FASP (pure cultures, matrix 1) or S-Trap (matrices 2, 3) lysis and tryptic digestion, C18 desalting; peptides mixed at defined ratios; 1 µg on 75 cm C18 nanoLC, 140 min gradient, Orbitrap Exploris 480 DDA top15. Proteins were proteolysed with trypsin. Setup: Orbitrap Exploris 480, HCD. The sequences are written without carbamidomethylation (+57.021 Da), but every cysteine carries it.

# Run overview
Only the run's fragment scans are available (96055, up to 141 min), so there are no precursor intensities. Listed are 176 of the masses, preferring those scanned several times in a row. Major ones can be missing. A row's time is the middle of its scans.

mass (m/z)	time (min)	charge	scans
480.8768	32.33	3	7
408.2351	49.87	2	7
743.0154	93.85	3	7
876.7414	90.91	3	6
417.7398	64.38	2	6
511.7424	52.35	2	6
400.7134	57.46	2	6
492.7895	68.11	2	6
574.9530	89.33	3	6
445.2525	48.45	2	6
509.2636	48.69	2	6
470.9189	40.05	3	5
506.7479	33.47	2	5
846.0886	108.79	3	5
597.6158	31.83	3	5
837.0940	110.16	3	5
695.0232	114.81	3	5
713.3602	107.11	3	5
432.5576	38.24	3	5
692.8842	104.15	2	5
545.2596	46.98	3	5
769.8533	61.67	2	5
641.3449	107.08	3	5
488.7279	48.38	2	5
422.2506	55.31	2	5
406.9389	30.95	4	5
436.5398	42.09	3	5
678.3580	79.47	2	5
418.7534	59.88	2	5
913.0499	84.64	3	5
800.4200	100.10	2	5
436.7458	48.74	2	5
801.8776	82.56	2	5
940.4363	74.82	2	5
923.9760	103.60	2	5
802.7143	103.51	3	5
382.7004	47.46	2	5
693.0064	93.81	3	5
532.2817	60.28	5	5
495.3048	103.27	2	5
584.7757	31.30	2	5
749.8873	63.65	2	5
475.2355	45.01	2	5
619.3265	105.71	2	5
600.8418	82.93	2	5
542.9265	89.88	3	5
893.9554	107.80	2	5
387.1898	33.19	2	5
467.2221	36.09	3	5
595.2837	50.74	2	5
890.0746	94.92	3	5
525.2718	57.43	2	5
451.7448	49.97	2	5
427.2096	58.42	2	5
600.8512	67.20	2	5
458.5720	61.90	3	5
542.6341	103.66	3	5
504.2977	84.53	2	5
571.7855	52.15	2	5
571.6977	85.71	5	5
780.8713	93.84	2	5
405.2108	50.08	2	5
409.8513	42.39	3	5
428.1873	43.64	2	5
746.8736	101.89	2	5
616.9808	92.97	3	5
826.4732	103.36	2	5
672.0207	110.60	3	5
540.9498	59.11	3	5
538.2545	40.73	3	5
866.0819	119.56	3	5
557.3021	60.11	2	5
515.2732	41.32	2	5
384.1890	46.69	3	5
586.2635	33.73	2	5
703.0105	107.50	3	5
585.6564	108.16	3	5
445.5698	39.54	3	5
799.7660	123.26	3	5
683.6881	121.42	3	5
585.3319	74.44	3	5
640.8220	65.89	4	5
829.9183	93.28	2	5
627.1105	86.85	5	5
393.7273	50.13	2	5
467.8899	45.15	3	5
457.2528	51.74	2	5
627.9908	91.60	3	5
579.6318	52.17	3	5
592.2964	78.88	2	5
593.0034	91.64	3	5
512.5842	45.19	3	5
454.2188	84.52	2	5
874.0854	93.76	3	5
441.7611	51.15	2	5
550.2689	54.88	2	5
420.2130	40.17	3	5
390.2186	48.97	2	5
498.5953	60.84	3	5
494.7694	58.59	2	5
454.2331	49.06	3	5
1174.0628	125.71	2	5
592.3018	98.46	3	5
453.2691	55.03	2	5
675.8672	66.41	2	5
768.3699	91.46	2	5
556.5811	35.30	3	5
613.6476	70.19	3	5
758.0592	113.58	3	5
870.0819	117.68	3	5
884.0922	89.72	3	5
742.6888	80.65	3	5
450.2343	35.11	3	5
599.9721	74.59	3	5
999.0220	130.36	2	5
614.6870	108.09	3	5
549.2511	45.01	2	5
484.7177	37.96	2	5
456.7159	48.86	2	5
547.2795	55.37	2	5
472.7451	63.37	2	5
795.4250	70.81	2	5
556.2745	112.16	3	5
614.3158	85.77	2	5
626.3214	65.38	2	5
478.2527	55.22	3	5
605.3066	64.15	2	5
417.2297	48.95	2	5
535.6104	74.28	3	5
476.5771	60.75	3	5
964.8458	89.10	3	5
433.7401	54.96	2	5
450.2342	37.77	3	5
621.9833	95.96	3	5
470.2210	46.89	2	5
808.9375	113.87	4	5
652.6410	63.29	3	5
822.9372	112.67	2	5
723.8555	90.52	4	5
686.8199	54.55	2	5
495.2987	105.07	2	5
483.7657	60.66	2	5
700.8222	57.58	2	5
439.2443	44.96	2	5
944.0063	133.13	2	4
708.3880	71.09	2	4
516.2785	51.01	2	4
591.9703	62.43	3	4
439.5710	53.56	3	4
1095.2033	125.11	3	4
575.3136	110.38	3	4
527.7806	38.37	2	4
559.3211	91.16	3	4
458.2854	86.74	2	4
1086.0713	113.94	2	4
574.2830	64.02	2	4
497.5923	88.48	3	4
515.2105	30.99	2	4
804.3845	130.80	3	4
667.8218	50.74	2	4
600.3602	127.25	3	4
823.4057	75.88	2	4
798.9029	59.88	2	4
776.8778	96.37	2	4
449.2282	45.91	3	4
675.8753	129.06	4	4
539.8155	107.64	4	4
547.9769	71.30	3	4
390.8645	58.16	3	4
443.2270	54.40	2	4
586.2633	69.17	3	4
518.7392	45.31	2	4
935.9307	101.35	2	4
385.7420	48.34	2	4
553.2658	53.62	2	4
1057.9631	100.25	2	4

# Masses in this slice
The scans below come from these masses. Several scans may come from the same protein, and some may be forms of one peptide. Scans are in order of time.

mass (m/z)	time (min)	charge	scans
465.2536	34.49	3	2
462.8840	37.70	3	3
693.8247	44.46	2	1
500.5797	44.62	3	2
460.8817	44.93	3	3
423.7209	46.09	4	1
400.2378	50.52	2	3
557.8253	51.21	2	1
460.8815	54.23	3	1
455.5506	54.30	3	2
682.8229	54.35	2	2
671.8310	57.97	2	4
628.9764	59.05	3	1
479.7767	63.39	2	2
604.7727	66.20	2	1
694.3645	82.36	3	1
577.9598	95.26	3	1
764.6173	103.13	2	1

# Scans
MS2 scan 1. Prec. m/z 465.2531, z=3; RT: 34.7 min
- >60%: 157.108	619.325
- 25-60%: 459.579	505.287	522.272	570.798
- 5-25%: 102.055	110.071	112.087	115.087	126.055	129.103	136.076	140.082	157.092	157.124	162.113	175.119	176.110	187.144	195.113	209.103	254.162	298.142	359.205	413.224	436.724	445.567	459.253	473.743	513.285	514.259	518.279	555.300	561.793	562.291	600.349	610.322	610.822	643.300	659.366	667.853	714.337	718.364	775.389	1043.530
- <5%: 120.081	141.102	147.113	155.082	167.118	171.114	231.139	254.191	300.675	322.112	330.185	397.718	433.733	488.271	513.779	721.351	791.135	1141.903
Suggested sequence: RPPPGPGYGRPSR (99%)
Protein: Antifreeze protein (RL3383, Q1MDV6, Rhizobium johnstonii)
Peak annotations:
- Imm-R-NH3, 112.087
- Imm-Y, 136.076
- PG internal, 155.082
- y1-H2O, 157.108
- PP-CO internal, 167.118
- y1, 175.119
- b3 2+, 176.110
- PP internal, 195.113
- b2, 254.162
- b7 2+, 330.185
- y3, 359.205
- y8-NH3 2+, 436.724
- parent-H2O 3+, 459.253
- parent-NH3 3+, 459.579
- y9 2+, 473.743
- b5, 505.287
- b10 2+, 518.279
- y10 2+, 522.272
- y5-NH3, 555.300
- y11-H2O 2+, 561.793
- y11-NH3 2+, 562.291
- y11 2+, 570.798
- b12 2+, 610.322
- b12 2+ isotope, 610.822
- y12 2+, 619.325
- b7, 659.366
- y6-NH3, 718.364
- y7-NH3, 775.389
- y10, 1043.530

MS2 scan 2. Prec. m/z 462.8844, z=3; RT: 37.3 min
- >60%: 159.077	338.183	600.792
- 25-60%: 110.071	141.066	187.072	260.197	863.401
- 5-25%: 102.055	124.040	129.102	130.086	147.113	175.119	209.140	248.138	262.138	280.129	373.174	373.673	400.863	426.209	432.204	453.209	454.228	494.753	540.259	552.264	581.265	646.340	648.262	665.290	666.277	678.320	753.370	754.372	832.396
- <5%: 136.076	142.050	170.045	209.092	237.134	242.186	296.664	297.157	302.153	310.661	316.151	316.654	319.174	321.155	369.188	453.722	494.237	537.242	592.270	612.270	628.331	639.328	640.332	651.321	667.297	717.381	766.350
Suggested sequence: GEPDRGPPQDYR (99%)
Protein: Antifreeze protein (RL3383, Q1MDV6, Rhizobium johnstonii)
Peak annotations:
- Imm-E, 102.055
- Imm-Y, 136.076
- a2, 159.077
- y1, 175.119
- b2, 187.072
- y2-NH3, 321.155
- y2, 338.183
- PDR internal, 369.188
- y10 3+, 400.863
- PDRG internal, 426.209
- y3, 453.209
- y8 2+, 494.753
- b5-H2O, 537.242
- y9 2+, 552.264
- y4, 581.265
- y10 2+, 600.792
- b6, 612.270
- y5, 678.320
- y7, 832.396

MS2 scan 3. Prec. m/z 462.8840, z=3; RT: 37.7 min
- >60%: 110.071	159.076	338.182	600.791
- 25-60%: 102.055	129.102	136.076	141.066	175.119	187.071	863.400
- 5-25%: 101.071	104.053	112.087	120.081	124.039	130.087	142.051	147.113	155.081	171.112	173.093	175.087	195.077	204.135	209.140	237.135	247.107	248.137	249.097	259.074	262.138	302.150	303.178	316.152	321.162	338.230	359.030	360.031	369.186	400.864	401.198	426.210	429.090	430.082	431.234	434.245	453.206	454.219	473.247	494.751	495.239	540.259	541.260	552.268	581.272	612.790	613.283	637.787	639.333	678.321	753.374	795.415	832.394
Same precursor as scan 2 and at about the same time. Shared peaks include scan 2's y3, y4, y5, y7, y8 2+, y9 2+, y10 2+ and y10 3+.
Suggested sequence: GEPDRGPPQDYR (99%)
Protein: Antifreeze protein (RL3383, Q1MDV6, Rhizobium johnstonii)
Peak annotations:
- Imm-Q, 101.071
- Imm-E, 102.055
- Imm-R-NH3, 112.087
- Imm-Y, 136.076
- GP internal, 155.081
- a2, 159.076
- y1, 175.119
- b2, 187.071
- y2, 338.182
- PDR internal, 369.186
- y10 3+, 400.864
- y10 3+ isotope, 401.198
- PDRG internal, 426.210
- y3, 453.206
- y8 2+, 494.751
- y9 2+, 552.268
- y4, 581.272
- y10 2+, 600.791
- y5, 678.321
- y7, 832.394

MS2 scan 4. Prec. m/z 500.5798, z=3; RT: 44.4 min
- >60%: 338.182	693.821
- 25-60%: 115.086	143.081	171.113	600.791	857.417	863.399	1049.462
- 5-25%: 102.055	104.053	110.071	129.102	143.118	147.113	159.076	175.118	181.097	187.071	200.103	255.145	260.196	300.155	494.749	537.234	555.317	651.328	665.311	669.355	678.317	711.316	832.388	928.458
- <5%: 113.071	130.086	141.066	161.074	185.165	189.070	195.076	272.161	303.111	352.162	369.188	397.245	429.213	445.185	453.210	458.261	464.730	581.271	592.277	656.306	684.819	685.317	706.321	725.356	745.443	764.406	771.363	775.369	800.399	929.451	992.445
Against scan 2, this peptide measures about 113.09 Da heavier. Recurring here: scan 2's y1, y2, y3, y4, y5, y7, y8 2+ and y10 2+. Moved by the same mass: scan 2's b2 to 300.155 (b3 here), b6 to 725.356 (b7 here).
Suggested sequence: IGEPDRGPPQDYR (99%)
Protein: Antifreeze protein (RL3383, Q1MDV6, Rhizobium johnstonii)
Peak annotations:
- Imm-E, 102.055
- a2, 143.118
- GE-CO internal, 159.076
- b2, 171.113
- y1, 175.118
- GE internal, 187.071
- a3, 272.161
- b3, 300.155
- y2, 338.182
- PDR internal, 369.188
- y3, 453.210
- y8 2+, 494.749
- y4, 581.271
- y10-NH3 2+, 592.277
- y10 2+, 600.791
- y11-H2O 2+, 656.306
- y11 2+, 665.311
- y5, 678.317
- y12-H2O 2+, 684.819
- y12-H2O 2+ isotope, 685.317
- y12 2+, 693.821
- b7, 725.356
- y6, 775.369
- y7, 832.388

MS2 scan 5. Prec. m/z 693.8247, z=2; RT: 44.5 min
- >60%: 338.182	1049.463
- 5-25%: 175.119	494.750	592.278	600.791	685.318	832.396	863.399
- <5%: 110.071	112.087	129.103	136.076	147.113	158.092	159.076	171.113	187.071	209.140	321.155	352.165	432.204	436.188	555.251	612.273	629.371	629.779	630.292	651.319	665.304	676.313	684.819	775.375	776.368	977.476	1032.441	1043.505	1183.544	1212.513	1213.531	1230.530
Same neutral mass as scan 2, at another charge, but 7 min later. The peaks in common include scan 2's b2, b6, y1, y2, y7, y8 2+ and y10 2+.
Suggested sequence: GEPDRGPPQDYR (99%)
Protein: Antifreeze protein (RL3383, Q1MDV6, Rhizobium johnstonii)
Peak annotations:
- Imm-R-NH3, 112.087
- Imm-Y, 136.076
- y1-NH3, 158.092
- a2, 159.076
- y1, 175.119
- b2, 187.071
- y2-NH3, 321.155
- y2, 338.182
- y8 2+, 494.750
- b5, 555.251
- y10-NH3 2+, 592.278
- y10 2+, 600.791
- b6, 612.273
- parent-H2O 2+, 684.819
- y6, 775.375
- y7, 832.396
- b10-NH3, 1032.441
- b10, 1049.463
- y10-NH3, 1183.544

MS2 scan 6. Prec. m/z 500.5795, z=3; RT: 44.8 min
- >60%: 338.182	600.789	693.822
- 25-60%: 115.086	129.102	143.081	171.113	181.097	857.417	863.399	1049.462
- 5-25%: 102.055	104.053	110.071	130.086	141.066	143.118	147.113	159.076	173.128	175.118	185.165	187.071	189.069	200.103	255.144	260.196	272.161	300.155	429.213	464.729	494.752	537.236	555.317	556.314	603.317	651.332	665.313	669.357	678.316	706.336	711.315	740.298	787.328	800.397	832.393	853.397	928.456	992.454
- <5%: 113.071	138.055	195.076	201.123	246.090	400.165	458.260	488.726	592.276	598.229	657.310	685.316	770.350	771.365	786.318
Same precursor as scan 4 and at about the same time. Recurring here: that scan's y1, y2, y5, y7, y8 2+, y10 2+, y11 2+ and y12 2+.
Suggested sequence: IGEPDRGPPQDYR (99%)
Protein: Antifreeze protein (RL3383, Q1MDV6, Rhizobium johnstonii)
Peak annotations:
- Imm-E, 102.055
- a2, 143.118
- b2, 171.113
- y1, 175.118
- a3, 272.161
- b3, 300.155
- y2, 338.182
- y8 2+, 494.752
- y10-NH3 2+, 592.276
- y10 2+, 600.789
- y11 2+, 665.313
- y5, 678.316
- y12-NH3 2+, 685.316
- y12 2+, 693.822
- y7, 832.393

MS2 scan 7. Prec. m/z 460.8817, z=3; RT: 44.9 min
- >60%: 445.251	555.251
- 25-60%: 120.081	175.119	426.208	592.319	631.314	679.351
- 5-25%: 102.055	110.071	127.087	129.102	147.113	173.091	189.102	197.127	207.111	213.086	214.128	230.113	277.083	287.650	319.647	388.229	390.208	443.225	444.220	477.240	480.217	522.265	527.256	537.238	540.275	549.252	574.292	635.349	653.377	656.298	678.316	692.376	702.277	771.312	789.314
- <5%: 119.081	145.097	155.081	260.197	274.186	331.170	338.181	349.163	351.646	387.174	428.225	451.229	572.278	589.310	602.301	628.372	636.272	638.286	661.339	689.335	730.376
Suggested sequence: RGPDEM(ox)SFGNVR (99%)
Protein: Antifreeze protein (RL3383, Q1MDV6, Rhizobium johnstonii)
Peak annotations:
- Imm-E, 102.055
- Imm-F, 120.081
- GP-CO internal, 127.087
- GP internal, 155.081
- y1, 175.119
- PD internal, 213.086
- b2, 214.128
- y2, 274.186
- EM(ox) internal, 277.083
- y6-H2O 2+, 331.170
- b6 2+, 351.646
- y3, 388.229
- b4, 426.208
- y4-NH3, 428.225
- y4, 445.251
- a5, 527.256
- b5-H2O, 537.238
- b5, 555.251
- y5, 592.319
- b6-CH4SO, 638.286
- y6-H2O, 661.339
- y6, 679.351
- b7-H2O, 771.312
- b7, 789.314
Probably mixed in: SLHTTIVGPSSQR (3+, m/z 461.58): b3 338.181, y3 390.208, y4 477.240, b5 540.275, y5 574.292, y6 631.314

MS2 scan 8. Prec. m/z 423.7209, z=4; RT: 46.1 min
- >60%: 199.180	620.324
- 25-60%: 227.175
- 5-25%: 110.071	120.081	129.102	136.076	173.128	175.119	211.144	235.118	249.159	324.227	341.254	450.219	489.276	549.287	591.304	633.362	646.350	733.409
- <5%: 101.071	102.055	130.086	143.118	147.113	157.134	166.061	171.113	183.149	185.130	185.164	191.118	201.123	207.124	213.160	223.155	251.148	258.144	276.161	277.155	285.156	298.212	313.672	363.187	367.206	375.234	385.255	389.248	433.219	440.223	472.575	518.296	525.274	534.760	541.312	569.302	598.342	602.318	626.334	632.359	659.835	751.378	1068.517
Suggested sequence: LYPHLADQQHNVTR (99%)
Protein: DUF2336 domain-containing protein (RL1388, Q1MJH5, Rhizobium johnstonii)
Peak annotations:
- Imm-Q, 101.071
- Imm-H, 110.071
- Imm-Y, 136.076
- y1, 175.119
- a2, 249.159
- b2, 277.155
- y5 2+, 313.672
- y3, 375.234
- y7-NH3 2+, 433.219
- y11 3+, 440.223
- y12 3+, 472.575
- y4, 489.276
- y9 2+, 534.760
- y10 2+, 591.304
- y5, 626.334
- y11 2+, 659.835
- y9, 1068.517
Probably mixed in: LLAVSSEK (2+, m/z 423.75): y1 147.113, b2 227.175, b3 298.212, y3 363.187, y4 450.219, y5 549.287, y6 620.324, y7 733.409

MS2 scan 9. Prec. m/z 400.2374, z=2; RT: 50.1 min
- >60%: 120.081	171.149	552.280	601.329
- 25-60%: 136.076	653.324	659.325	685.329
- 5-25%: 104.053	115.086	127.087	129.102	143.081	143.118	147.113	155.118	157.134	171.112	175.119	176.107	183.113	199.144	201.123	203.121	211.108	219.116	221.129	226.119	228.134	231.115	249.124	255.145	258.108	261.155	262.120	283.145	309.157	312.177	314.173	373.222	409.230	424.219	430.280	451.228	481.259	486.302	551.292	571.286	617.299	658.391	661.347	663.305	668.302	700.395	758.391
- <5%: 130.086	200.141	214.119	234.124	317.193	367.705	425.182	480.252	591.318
Suggested sequence: VVDITPR (95%)
Protein: Antifreeze protein (RL3383, Q1MDV6, Rhizobium johnstonii)
Peak annotations:
- a2, 171.149
- y1, 175.119
- b2, 199.144
- y2-NH3, 255.145
- b3, 314.173
- y3, 373.222
- y4, 486.302
- y5, 601.329
- y6, 700.395

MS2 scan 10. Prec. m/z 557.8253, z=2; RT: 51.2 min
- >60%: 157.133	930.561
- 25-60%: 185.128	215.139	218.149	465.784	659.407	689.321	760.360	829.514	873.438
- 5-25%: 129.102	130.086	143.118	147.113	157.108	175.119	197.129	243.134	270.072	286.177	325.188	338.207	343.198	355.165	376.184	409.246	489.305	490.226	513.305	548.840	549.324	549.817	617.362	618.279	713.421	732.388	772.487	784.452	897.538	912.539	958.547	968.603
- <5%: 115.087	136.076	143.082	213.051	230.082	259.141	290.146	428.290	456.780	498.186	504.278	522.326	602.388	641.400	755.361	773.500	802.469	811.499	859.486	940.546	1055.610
Suggested sequence: RVIVQGWTR (60%); else REGTIRAVGR (15%)
Different peptides fit this precursor.
Protein: Antifreeze protein (RL3383, Q1MDV6, Rhizobium johnstonii), if the peptide is right
Peak annotations for the leading candidate:
- y1-H2O, 157.108
- y1, 175.119
- y2-NH3, 259.141
- parent-NH3 2+, 549.324
- y7, 859.486
- a8, 912.539
- b8, 940.546
- y8, 958.547
Probably mixed in: EILAAQAEDR (2+, m/z 558.29): b2 243.134, y2 290.146, y4 490.226, y6 689.321, y7 760.360, y8 873.438

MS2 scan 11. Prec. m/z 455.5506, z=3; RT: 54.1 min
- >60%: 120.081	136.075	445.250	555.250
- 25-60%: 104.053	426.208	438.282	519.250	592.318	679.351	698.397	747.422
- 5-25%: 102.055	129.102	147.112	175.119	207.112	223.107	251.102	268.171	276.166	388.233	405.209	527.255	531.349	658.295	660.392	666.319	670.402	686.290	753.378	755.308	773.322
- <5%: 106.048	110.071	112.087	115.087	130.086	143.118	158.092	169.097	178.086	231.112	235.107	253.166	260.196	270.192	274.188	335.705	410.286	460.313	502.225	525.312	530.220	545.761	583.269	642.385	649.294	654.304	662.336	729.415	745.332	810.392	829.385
Against scan 7, the neutral mass is about 15.99 Da lighter. Recurring here: scan 7's b4, b5, y1, y2, y3, y4, y5 and y6. Moved by the same mass: scan 7's b7 to 773.322.
Suggested sequence: RGPDEMSFGNVR (99%)
Protein: Antifreeze protein (RL3383, Q1MDV6, Rhizobium johnstonii)
Peak annotations:
- Imm-E, 102.055
- Imm-M, 104.053
- Imm-R-NH3, 112.087
- Imm-F, 120.081
- y1-NH3, 158.092
- y1, 175.119
- SF-CO internal, 207.112
- SF internal, 235.107
- y2, 274.188
- y3, 388.233
- b4, 426.208
- y4, 445.250
- a5, 527.255
- b5, 555.250
- y5, 592.318
- a6, 658.295
- y6, 679.351
- b6, 686.290
- a7, 745.332
- b7-H2O, 755.308
- b7, 773.322
- y7, 810.392
Probably mixed in: YSEASLIK (2+, m/z 455.75): y1 147.112, b2 251.102, y2 260.196, y4 460.313, y5 531.349, y6 660.392, y7 747.422

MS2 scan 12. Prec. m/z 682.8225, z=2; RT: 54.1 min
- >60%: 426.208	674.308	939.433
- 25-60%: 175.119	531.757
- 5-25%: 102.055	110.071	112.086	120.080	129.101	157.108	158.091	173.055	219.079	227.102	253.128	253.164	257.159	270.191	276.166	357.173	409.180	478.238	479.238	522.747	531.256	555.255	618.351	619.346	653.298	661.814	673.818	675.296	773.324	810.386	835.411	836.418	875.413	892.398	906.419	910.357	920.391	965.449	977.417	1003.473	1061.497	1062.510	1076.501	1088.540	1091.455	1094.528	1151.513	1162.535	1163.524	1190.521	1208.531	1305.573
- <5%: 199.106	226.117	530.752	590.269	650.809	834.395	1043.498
Same neutral mass as scan 11, at another charge and at about the same time. Recurring here: that scan's b4, b5, b7, y1 and y7.
Suggested sequence: RGPDEMSFGNVR (99%)
Protein: Antifreeze protein (RL3383, Q1MDV6, Rhizobium johnstonii)
Peak annotations:
- Imm-E, 102.055
- Imm-R-NH3, 112.086
- Imm-F, 120.080
- y1-H2O, 157.108
- y1-NH3, 158.091
- y1, 175.119
- MS internal, 219.079
- y2-NH3, 257.159
- b4-NH3, 409.180
- b4, 426.208
- b5, 555.255
- parent-H2O 2+, 673.818
- parent-NH3 2+, 674.308
- b7, 773.324
- y7, 810.386
- a8, 892.398
- b8, 920.391
- y8, 939.433
- b9, 977.417
- b10, 1091.455
- y10, 1151.513
- a11, 1162.535
- b11, 1190.521
- y11, 1208.531

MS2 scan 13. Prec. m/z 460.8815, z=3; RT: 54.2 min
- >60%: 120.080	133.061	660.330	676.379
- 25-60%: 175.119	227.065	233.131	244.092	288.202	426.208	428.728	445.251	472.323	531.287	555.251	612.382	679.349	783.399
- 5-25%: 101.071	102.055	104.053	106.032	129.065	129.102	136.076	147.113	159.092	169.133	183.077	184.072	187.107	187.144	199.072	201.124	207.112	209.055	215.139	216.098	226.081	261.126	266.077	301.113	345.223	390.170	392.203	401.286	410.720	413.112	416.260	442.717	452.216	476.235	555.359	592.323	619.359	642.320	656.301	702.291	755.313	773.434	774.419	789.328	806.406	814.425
The same precursor as scan 7, but 9 min later. Recurring here: scan 7's b4, b5, b7, y1, y4, y5 and y6.
Suggested sequence: RGPDEM(ox)SFGNVR (99%)
Protein: Antifreeze protein (RL3383, Q1MDV6, Rhizobium johnstonii)
Peak annotations:
- Imm-E, 102.055
- Imm-M, 104.053
- Imm-F, 120.080
- y1, 175.119
- b4, 426.208
- y4, 445.251
- b5, 555.251
- y5, 592.323
- y6, 679.349
- b6, 702.291
- b7, 789.328
Probably mixed in: DQGM(ox)AILR (2+, m/z 460.23): b2 244.092, y2 288.202, b3 301.113, y3 401.286, y4 472.323, y5 619.359, y6 676.379

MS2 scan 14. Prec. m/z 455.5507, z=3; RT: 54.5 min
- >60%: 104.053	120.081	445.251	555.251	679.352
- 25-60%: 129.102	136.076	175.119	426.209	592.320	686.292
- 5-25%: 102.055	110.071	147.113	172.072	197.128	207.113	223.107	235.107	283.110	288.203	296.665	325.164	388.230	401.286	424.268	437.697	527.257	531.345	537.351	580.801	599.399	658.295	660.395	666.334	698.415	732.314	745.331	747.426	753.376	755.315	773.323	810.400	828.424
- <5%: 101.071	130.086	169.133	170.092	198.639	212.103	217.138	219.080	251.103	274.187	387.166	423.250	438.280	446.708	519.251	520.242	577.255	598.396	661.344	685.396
Same neutral mass as scan 12, in a different charge state and at about the same time. Recurring here: that scan's b4, b5, b7 and y1.
Suggested sequence: RGPDEMSFGNVR (99%)
Protein: Antifreeze protein (RL3383, Q1MDV6, Rhizobium johnstonii)
Peak annotations:
- Imm-E, 102.055
- Imm-M, 104.053
- Imm-F, 120.081
- GN internal, 172.072
- y1, 175.119
- SF-CO internal, 207.113
- MS internal, 219.080
- SF internal, 235.107
- y2, 274.187
- y5 2+, 296.665
- b7 2+, 387.166
- y3, 388.230
- b4, 426.209
- y4, 445.251
- a5, 527.257
- b5, 555.251
- y5, 592.320
- a6, 658.295
- y6-H2O, 661.344
- y6, 679.352
- b6, 686.292
- a7, 745.331
- b7-H2O, 755.315
- b7, 773.323

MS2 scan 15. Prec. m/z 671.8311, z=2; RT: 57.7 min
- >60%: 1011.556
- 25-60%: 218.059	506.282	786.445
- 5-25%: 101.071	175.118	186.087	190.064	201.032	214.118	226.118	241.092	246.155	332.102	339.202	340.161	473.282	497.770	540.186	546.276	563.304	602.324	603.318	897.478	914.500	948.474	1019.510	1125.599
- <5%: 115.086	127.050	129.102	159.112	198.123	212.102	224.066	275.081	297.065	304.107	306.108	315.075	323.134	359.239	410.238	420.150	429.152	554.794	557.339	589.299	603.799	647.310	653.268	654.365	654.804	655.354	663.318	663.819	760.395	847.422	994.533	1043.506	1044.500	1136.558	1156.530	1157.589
Suggested sequence: GCNPQLAENLAR (99%)
Protein: Antifreeze protein (RL3383, Q1MDV6, Rhizobium johnstonii)
Peak annotations:
- Imm-Q, 101.071
- y1, 175.118
- a2, 190.064
- PQ-CO internal, 198.123
- NP internal, 212.102
- b2, 218.059
- PQ internal, 226.118
- y2, 246.155
- CN internal, 275.081
- a3, 304.107
- b3-NH3, 315.075
- b3, 332.102
- PQL internal, 339.202
- NPQ internal, 340.161
- y3, 359.239
- PQLA internal, 410.238
- b4, 429.152
- y4, 473.282
- y9-NH3 2+, 497.770
- y9 2+, 506.282
- b5-NH3, 540.186
- y10-NH3 2+, 554.794
- y10 2+, 563.304
- y5, 602.324
- b6-NH3, 653.268
- y6-H2O, 655.354
- parent-NH3 2+, 663.318
- parent-NH3 2+ isotope, 663.819
- y7, 786.445
- y8-NH3, 897.478
- y8, 914.500
- y9-NH3, 994.533
- y9, 1011.556
- y10, 1125.599

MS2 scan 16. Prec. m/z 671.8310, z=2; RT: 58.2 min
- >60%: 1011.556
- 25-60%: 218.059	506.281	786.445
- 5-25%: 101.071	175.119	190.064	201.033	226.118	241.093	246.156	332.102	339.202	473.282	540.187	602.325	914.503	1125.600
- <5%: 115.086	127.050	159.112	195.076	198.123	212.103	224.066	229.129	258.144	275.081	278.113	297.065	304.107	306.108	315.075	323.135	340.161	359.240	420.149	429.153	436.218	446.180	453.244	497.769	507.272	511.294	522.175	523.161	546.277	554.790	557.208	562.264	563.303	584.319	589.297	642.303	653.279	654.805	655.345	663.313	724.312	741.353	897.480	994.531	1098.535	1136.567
The same precursor as scan 15 and at about the same time. Shared peaks include that scan's y4, y5, y7, y8, y9, y9 2+, y10 and y10 2+.
Suggested sequence: GCNPQLAENLAR (99%)
Protein: Antifreeze protein (RL3383, Q1MDV6, Rhizobium johnstonii)
Peak annotations:
- Imm-Q, 101.071
- y1, 175.119
- a2, 190.064
- PQ-CO internal, 198.123
- NP internal, 212.103
- b2, 218.059
- PQ internal, 226.118
- y2-NH3, 229.129
- y2, 246.156
- CN internal, 275.081
- a3, 304.107
- b3-NH3, 315.075
- b3, 332.102
- PQL internal, 339.202
- NPQ internal, 340.161
- y3, 359.240
- b4, 429.153
- NPQL internal, 453.244
- y4, 473.282
- y9-NH3 2+, 497.769
- y9 2+, 506.281
- b5-NH3, 540.187
- y10-NH3 2+, 554.790
- b5, 557.208
- y10 2+, 563.303
- y5-H2O, 584.319
- y5, 602.325
- y6-H2O, 655.345
- parent-NH3 2+, 663.313
- b7-NH3, 724.312
- y7, 786.445
- y8-NH3, 897.480
- y8, 914.503
- y9-NH3, 994.531
- y9, 1011.556
- y10, 1125.600

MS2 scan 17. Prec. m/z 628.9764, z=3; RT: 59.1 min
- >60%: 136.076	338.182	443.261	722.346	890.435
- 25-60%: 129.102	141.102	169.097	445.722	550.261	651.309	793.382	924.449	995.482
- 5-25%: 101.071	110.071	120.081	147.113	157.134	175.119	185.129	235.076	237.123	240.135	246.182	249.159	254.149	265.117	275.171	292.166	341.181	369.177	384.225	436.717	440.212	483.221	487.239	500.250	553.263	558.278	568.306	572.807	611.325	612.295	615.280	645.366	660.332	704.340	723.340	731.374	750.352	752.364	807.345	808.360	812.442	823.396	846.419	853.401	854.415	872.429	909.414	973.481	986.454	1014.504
Suggested sequence: YTYKPEAAAPAATPDYR (99%)
Protein: DUF2336 domain-containing protein (RL1388, Q1MJH5, Rhizobium johnstonii)
Peak annotations:
- Imm-Y, 136.076
- AP-CO internal, 141.102
- AP internal, 169.097
- y1, 175.119
- a2, 237.123
- AAP internal, 240.135
- b2, 265.117
- YK internal, 292.166
- y2, 338.182
- PAAT internal, 341.181
- PEAA internal, 369.177
- y8-H2O 2+, 436.717
- PEAAA internal, 440.212
- y8 2+, 445.722
- y4, 550.261
- PAATPD internal, 553.263
- y5, 651.309
- y6-H2O, 704.340
- y6, 722.346
- y7, 793.382
- b7, 853.401
- y8-H2O, 872.429
- y8, 890.435
- b8, 924.449
- b9, 995.482
- y10-H2O, 1014.504

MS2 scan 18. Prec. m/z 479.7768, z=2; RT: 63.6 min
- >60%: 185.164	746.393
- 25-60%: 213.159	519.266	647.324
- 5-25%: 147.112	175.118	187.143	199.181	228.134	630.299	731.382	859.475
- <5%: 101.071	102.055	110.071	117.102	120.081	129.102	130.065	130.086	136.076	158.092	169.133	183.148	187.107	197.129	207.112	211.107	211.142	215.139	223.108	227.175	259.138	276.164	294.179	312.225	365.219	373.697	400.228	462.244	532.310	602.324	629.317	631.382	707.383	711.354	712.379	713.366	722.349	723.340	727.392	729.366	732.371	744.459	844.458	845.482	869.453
Suggested sequence: VIVQGWTR (99%)
Protein: Antifreeze protein (RL3383, Q1MDV6, Rhizobium johnstonii)
Peak annotations:
- Imm-Q, 101.071
- y1-NH3, 158.092
- y1, 175.118
- a2, 185.164
- b2, 213.159
- VQ internal, 228.134
- y2-NH3, 259.138
- y2, 276.164
- b3, 312.225
- y6 2+, 373.697
- y3, 462.244
- y4, 519.266
- y5-H2O, 629.317
- y5-NH3, 630.299
- y5, 647.324
- y6-NH3, 729.366
- y6, 746.393
- y7, 859.475

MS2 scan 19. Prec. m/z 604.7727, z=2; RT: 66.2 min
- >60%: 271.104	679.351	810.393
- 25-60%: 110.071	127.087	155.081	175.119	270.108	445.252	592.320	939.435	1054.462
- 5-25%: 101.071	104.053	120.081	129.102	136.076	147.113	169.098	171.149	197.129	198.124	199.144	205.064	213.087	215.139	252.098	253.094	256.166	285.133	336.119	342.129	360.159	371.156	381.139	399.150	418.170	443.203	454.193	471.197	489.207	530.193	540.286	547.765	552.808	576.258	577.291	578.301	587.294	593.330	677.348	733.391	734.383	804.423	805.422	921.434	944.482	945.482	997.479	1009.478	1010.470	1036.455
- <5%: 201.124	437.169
Relative to scan 11, this peptide measures about 156.10 Da lighter. Recurring here: scan 11's y1, y4, y5, y6 and y7. Shifted by that mass: that scan's b4 to 270.108 (b3 here), b5 to 399.150 (b4 here), b6 to 530.193 (b5 here).
Suggested sequence: GPDEMSFGNVR (99%)
Protein: Antifreeze protein (RL3383, Q1MDV6, Rhizobium johnstonii)
Peak annotations:
- Imm-M, 104.053
- Imm-F, 120.081
- a2, 127.087
- b2, 155.081
- y1, 175.119
- PD internal, 213.087
- b3-H2O, 252.098
- b3, 270.108
- PDE internal, 342.129
- a4, 371.156
- b4-H2O, 381.139
- b4, 399.150
- y4, 445.252
- b5, 530.193
- y10 2+, 576.258
- y5, 592.320
- y6, 679.351
- y7, 810.393
- y8, 939.435
- y9-H2O, 1036.455
- y9, 1054.462

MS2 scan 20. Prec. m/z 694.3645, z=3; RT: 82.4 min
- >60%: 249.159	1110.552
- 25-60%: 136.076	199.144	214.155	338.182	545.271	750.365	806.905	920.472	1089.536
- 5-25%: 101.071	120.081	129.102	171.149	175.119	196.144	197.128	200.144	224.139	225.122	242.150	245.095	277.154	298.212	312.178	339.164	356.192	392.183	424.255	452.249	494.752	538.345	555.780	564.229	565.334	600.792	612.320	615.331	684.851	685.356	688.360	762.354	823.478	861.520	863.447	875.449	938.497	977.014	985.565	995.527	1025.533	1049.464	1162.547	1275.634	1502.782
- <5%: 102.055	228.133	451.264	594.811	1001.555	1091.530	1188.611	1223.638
Against scan 4, the neutral mass is about 581.35 Da heavier. Shared peaks include scan 4's y1, y2, y8 2+ and y10 2+.
Suggested sequence: QLNIIIGEPDRGPPQDYR (99%)
Protein: Antifreeze protein (RL3383, Q1MDV6, Rhizobium johnstonii)
Peak annotations:
- a1, 101.071
- Imm-E, 102.055
- Imm-Y, 136.076
- y1, 175.119
- a2, 214.155
- b2-H2O, 224.139
- b2-NH3, 225.122
- LN internal, 228.133
- b2, 242.150
- y2, 338.182
- b3-NH3, 339.164
- b3, 356.192
- b4-H2O, 451.264
- b4-NH3, 452.249
- y8 2+, 494.752
- b5-NH3, 565.334
- y10 2+, 600.792
- parent-H2O 3+, 688.360
- y13 2+, 750.365
- y14 2+, 806.905
- y15 2+, 863.447
- y16 2+, 920.472
- y17 2+, 977.014

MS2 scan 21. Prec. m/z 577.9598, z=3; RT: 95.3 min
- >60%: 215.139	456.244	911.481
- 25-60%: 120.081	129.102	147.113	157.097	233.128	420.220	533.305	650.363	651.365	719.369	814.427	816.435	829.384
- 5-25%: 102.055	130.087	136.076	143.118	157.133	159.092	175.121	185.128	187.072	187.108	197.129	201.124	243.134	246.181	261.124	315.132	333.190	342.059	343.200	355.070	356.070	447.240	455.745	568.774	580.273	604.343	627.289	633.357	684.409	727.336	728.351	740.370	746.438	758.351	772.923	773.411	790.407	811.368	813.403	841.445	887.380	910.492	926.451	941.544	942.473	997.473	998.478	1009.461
Suggested sequence: EATHFATALADALSASR (99%)
Protein: DUF2336 domain-containing protein (RL1388, Q1MJH5, Rhizobium johnstonii)
Peak annotations:
- a1, 102.055
- Imm-F, 120.081
- y1, 175.121
- y3, 333.190
- ALSA internal, 343.200
- y4, 420.220
- y5, 533.305
- y6, 604.343
- y7, 719.369
- b7, 758.351
- y8, 790.407
- b8-H2O, 811.368
- b8, 829.384
- b9, 942.473

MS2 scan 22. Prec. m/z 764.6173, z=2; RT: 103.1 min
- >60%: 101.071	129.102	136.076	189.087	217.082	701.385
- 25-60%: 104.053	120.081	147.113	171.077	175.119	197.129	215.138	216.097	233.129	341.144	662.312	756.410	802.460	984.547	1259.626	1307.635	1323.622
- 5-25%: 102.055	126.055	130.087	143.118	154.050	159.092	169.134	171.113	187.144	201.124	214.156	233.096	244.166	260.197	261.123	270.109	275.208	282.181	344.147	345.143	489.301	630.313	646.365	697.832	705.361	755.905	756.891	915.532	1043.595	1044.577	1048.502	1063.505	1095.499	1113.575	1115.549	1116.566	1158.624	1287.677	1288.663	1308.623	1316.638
Suggested sequence: unidentified
Part of the spectrum fits: SEQSWDGLKDGILTMAPYTNM(ox)PDDVKK (4+, m/z 764.62): y1 147.113, b2 217.082, y2 275.208, b3 345.143, y4 489.301, y6 701.385, y9 1063.505, y11 1323.622

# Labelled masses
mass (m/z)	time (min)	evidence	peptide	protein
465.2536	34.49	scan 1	RPPPGPGYGRPSR	Antifreeze protein (Q1MDV6)
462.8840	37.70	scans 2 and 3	GEPDRGPPQDYR	Antifreeze protein (Q1MDV6)
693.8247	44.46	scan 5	GEPDRGPPQDYR	Antifreeze protein (Q1MDV6)
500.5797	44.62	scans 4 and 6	IGEPDRGPPQDYR	Antifreeze protein (Q1MDV6)
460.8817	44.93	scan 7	RGPDEM(ox)SFGNVR	Antifreeze protein (Q1MDV6)
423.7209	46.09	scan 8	LYPHLADQQHNVTR	DUF2336 domain-containing protein (Q1MJH5)
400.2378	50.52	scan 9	VVDITPR	Antifreeze protein (Q1MDV6)
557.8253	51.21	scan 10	RVIVQGWTR (uncertain)	Antifreeze protein (Q1MDV6), if the peptide is right
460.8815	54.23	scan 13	RGPDEM(ox)SFGNVR	Antifreeze protein (Q1MDV6)
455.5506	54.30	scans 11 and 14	RGPDEMSFGNVR	Antifreeze protein (Q1MDV6)
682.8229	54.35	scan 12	RGPDEMSFGNVR	Antifreeze protein (Q1MDV6)
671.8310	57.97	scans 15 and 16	GCNPQLAENLAR	Antifreeze protein (Q1MDV6)
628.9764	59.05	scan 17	YTYKPEAAAPAATPDYR	DUF2336 domain-containing protein (Q1MJH5)
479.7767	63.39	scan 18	VIVQGWTR	Antifreeze protein (Q1MDV6)
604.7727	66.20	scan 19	GPDEMSFGNVR	Antifreeze protein (Q1MDV6)
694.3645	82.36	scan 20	QLNIIIGEPDRGPPQDYR	Antifreeze protein (Q1MDV6)
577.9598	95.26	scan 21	EATHFATALADALSASR	DUF2336 domain-containing protein (Q1MJH5)
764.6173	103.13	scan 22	unlabelled	-

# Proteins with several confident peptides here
- Scans 1, 2, 3, 4, 5, 6, 7, 9, 11, 12, 13, 14, 15, 16, 18, 19 and 20: 9 peptides of Antifreeze protein (RL3383, Q1MDV6, Rhizobium johnstonii). These scans cover residues 29-71, 80-86 and 88-107 of its 115 residues. Scan 10 may belong here too.
- Scans 8, 17 and 21: 3 peptides of DUF2336 domain-containing protein (RL1388, Q1MJH5, Rhizobium johnstonii). These scans cover residues 220-236, 272-285 and 311-327 of its 346 residues.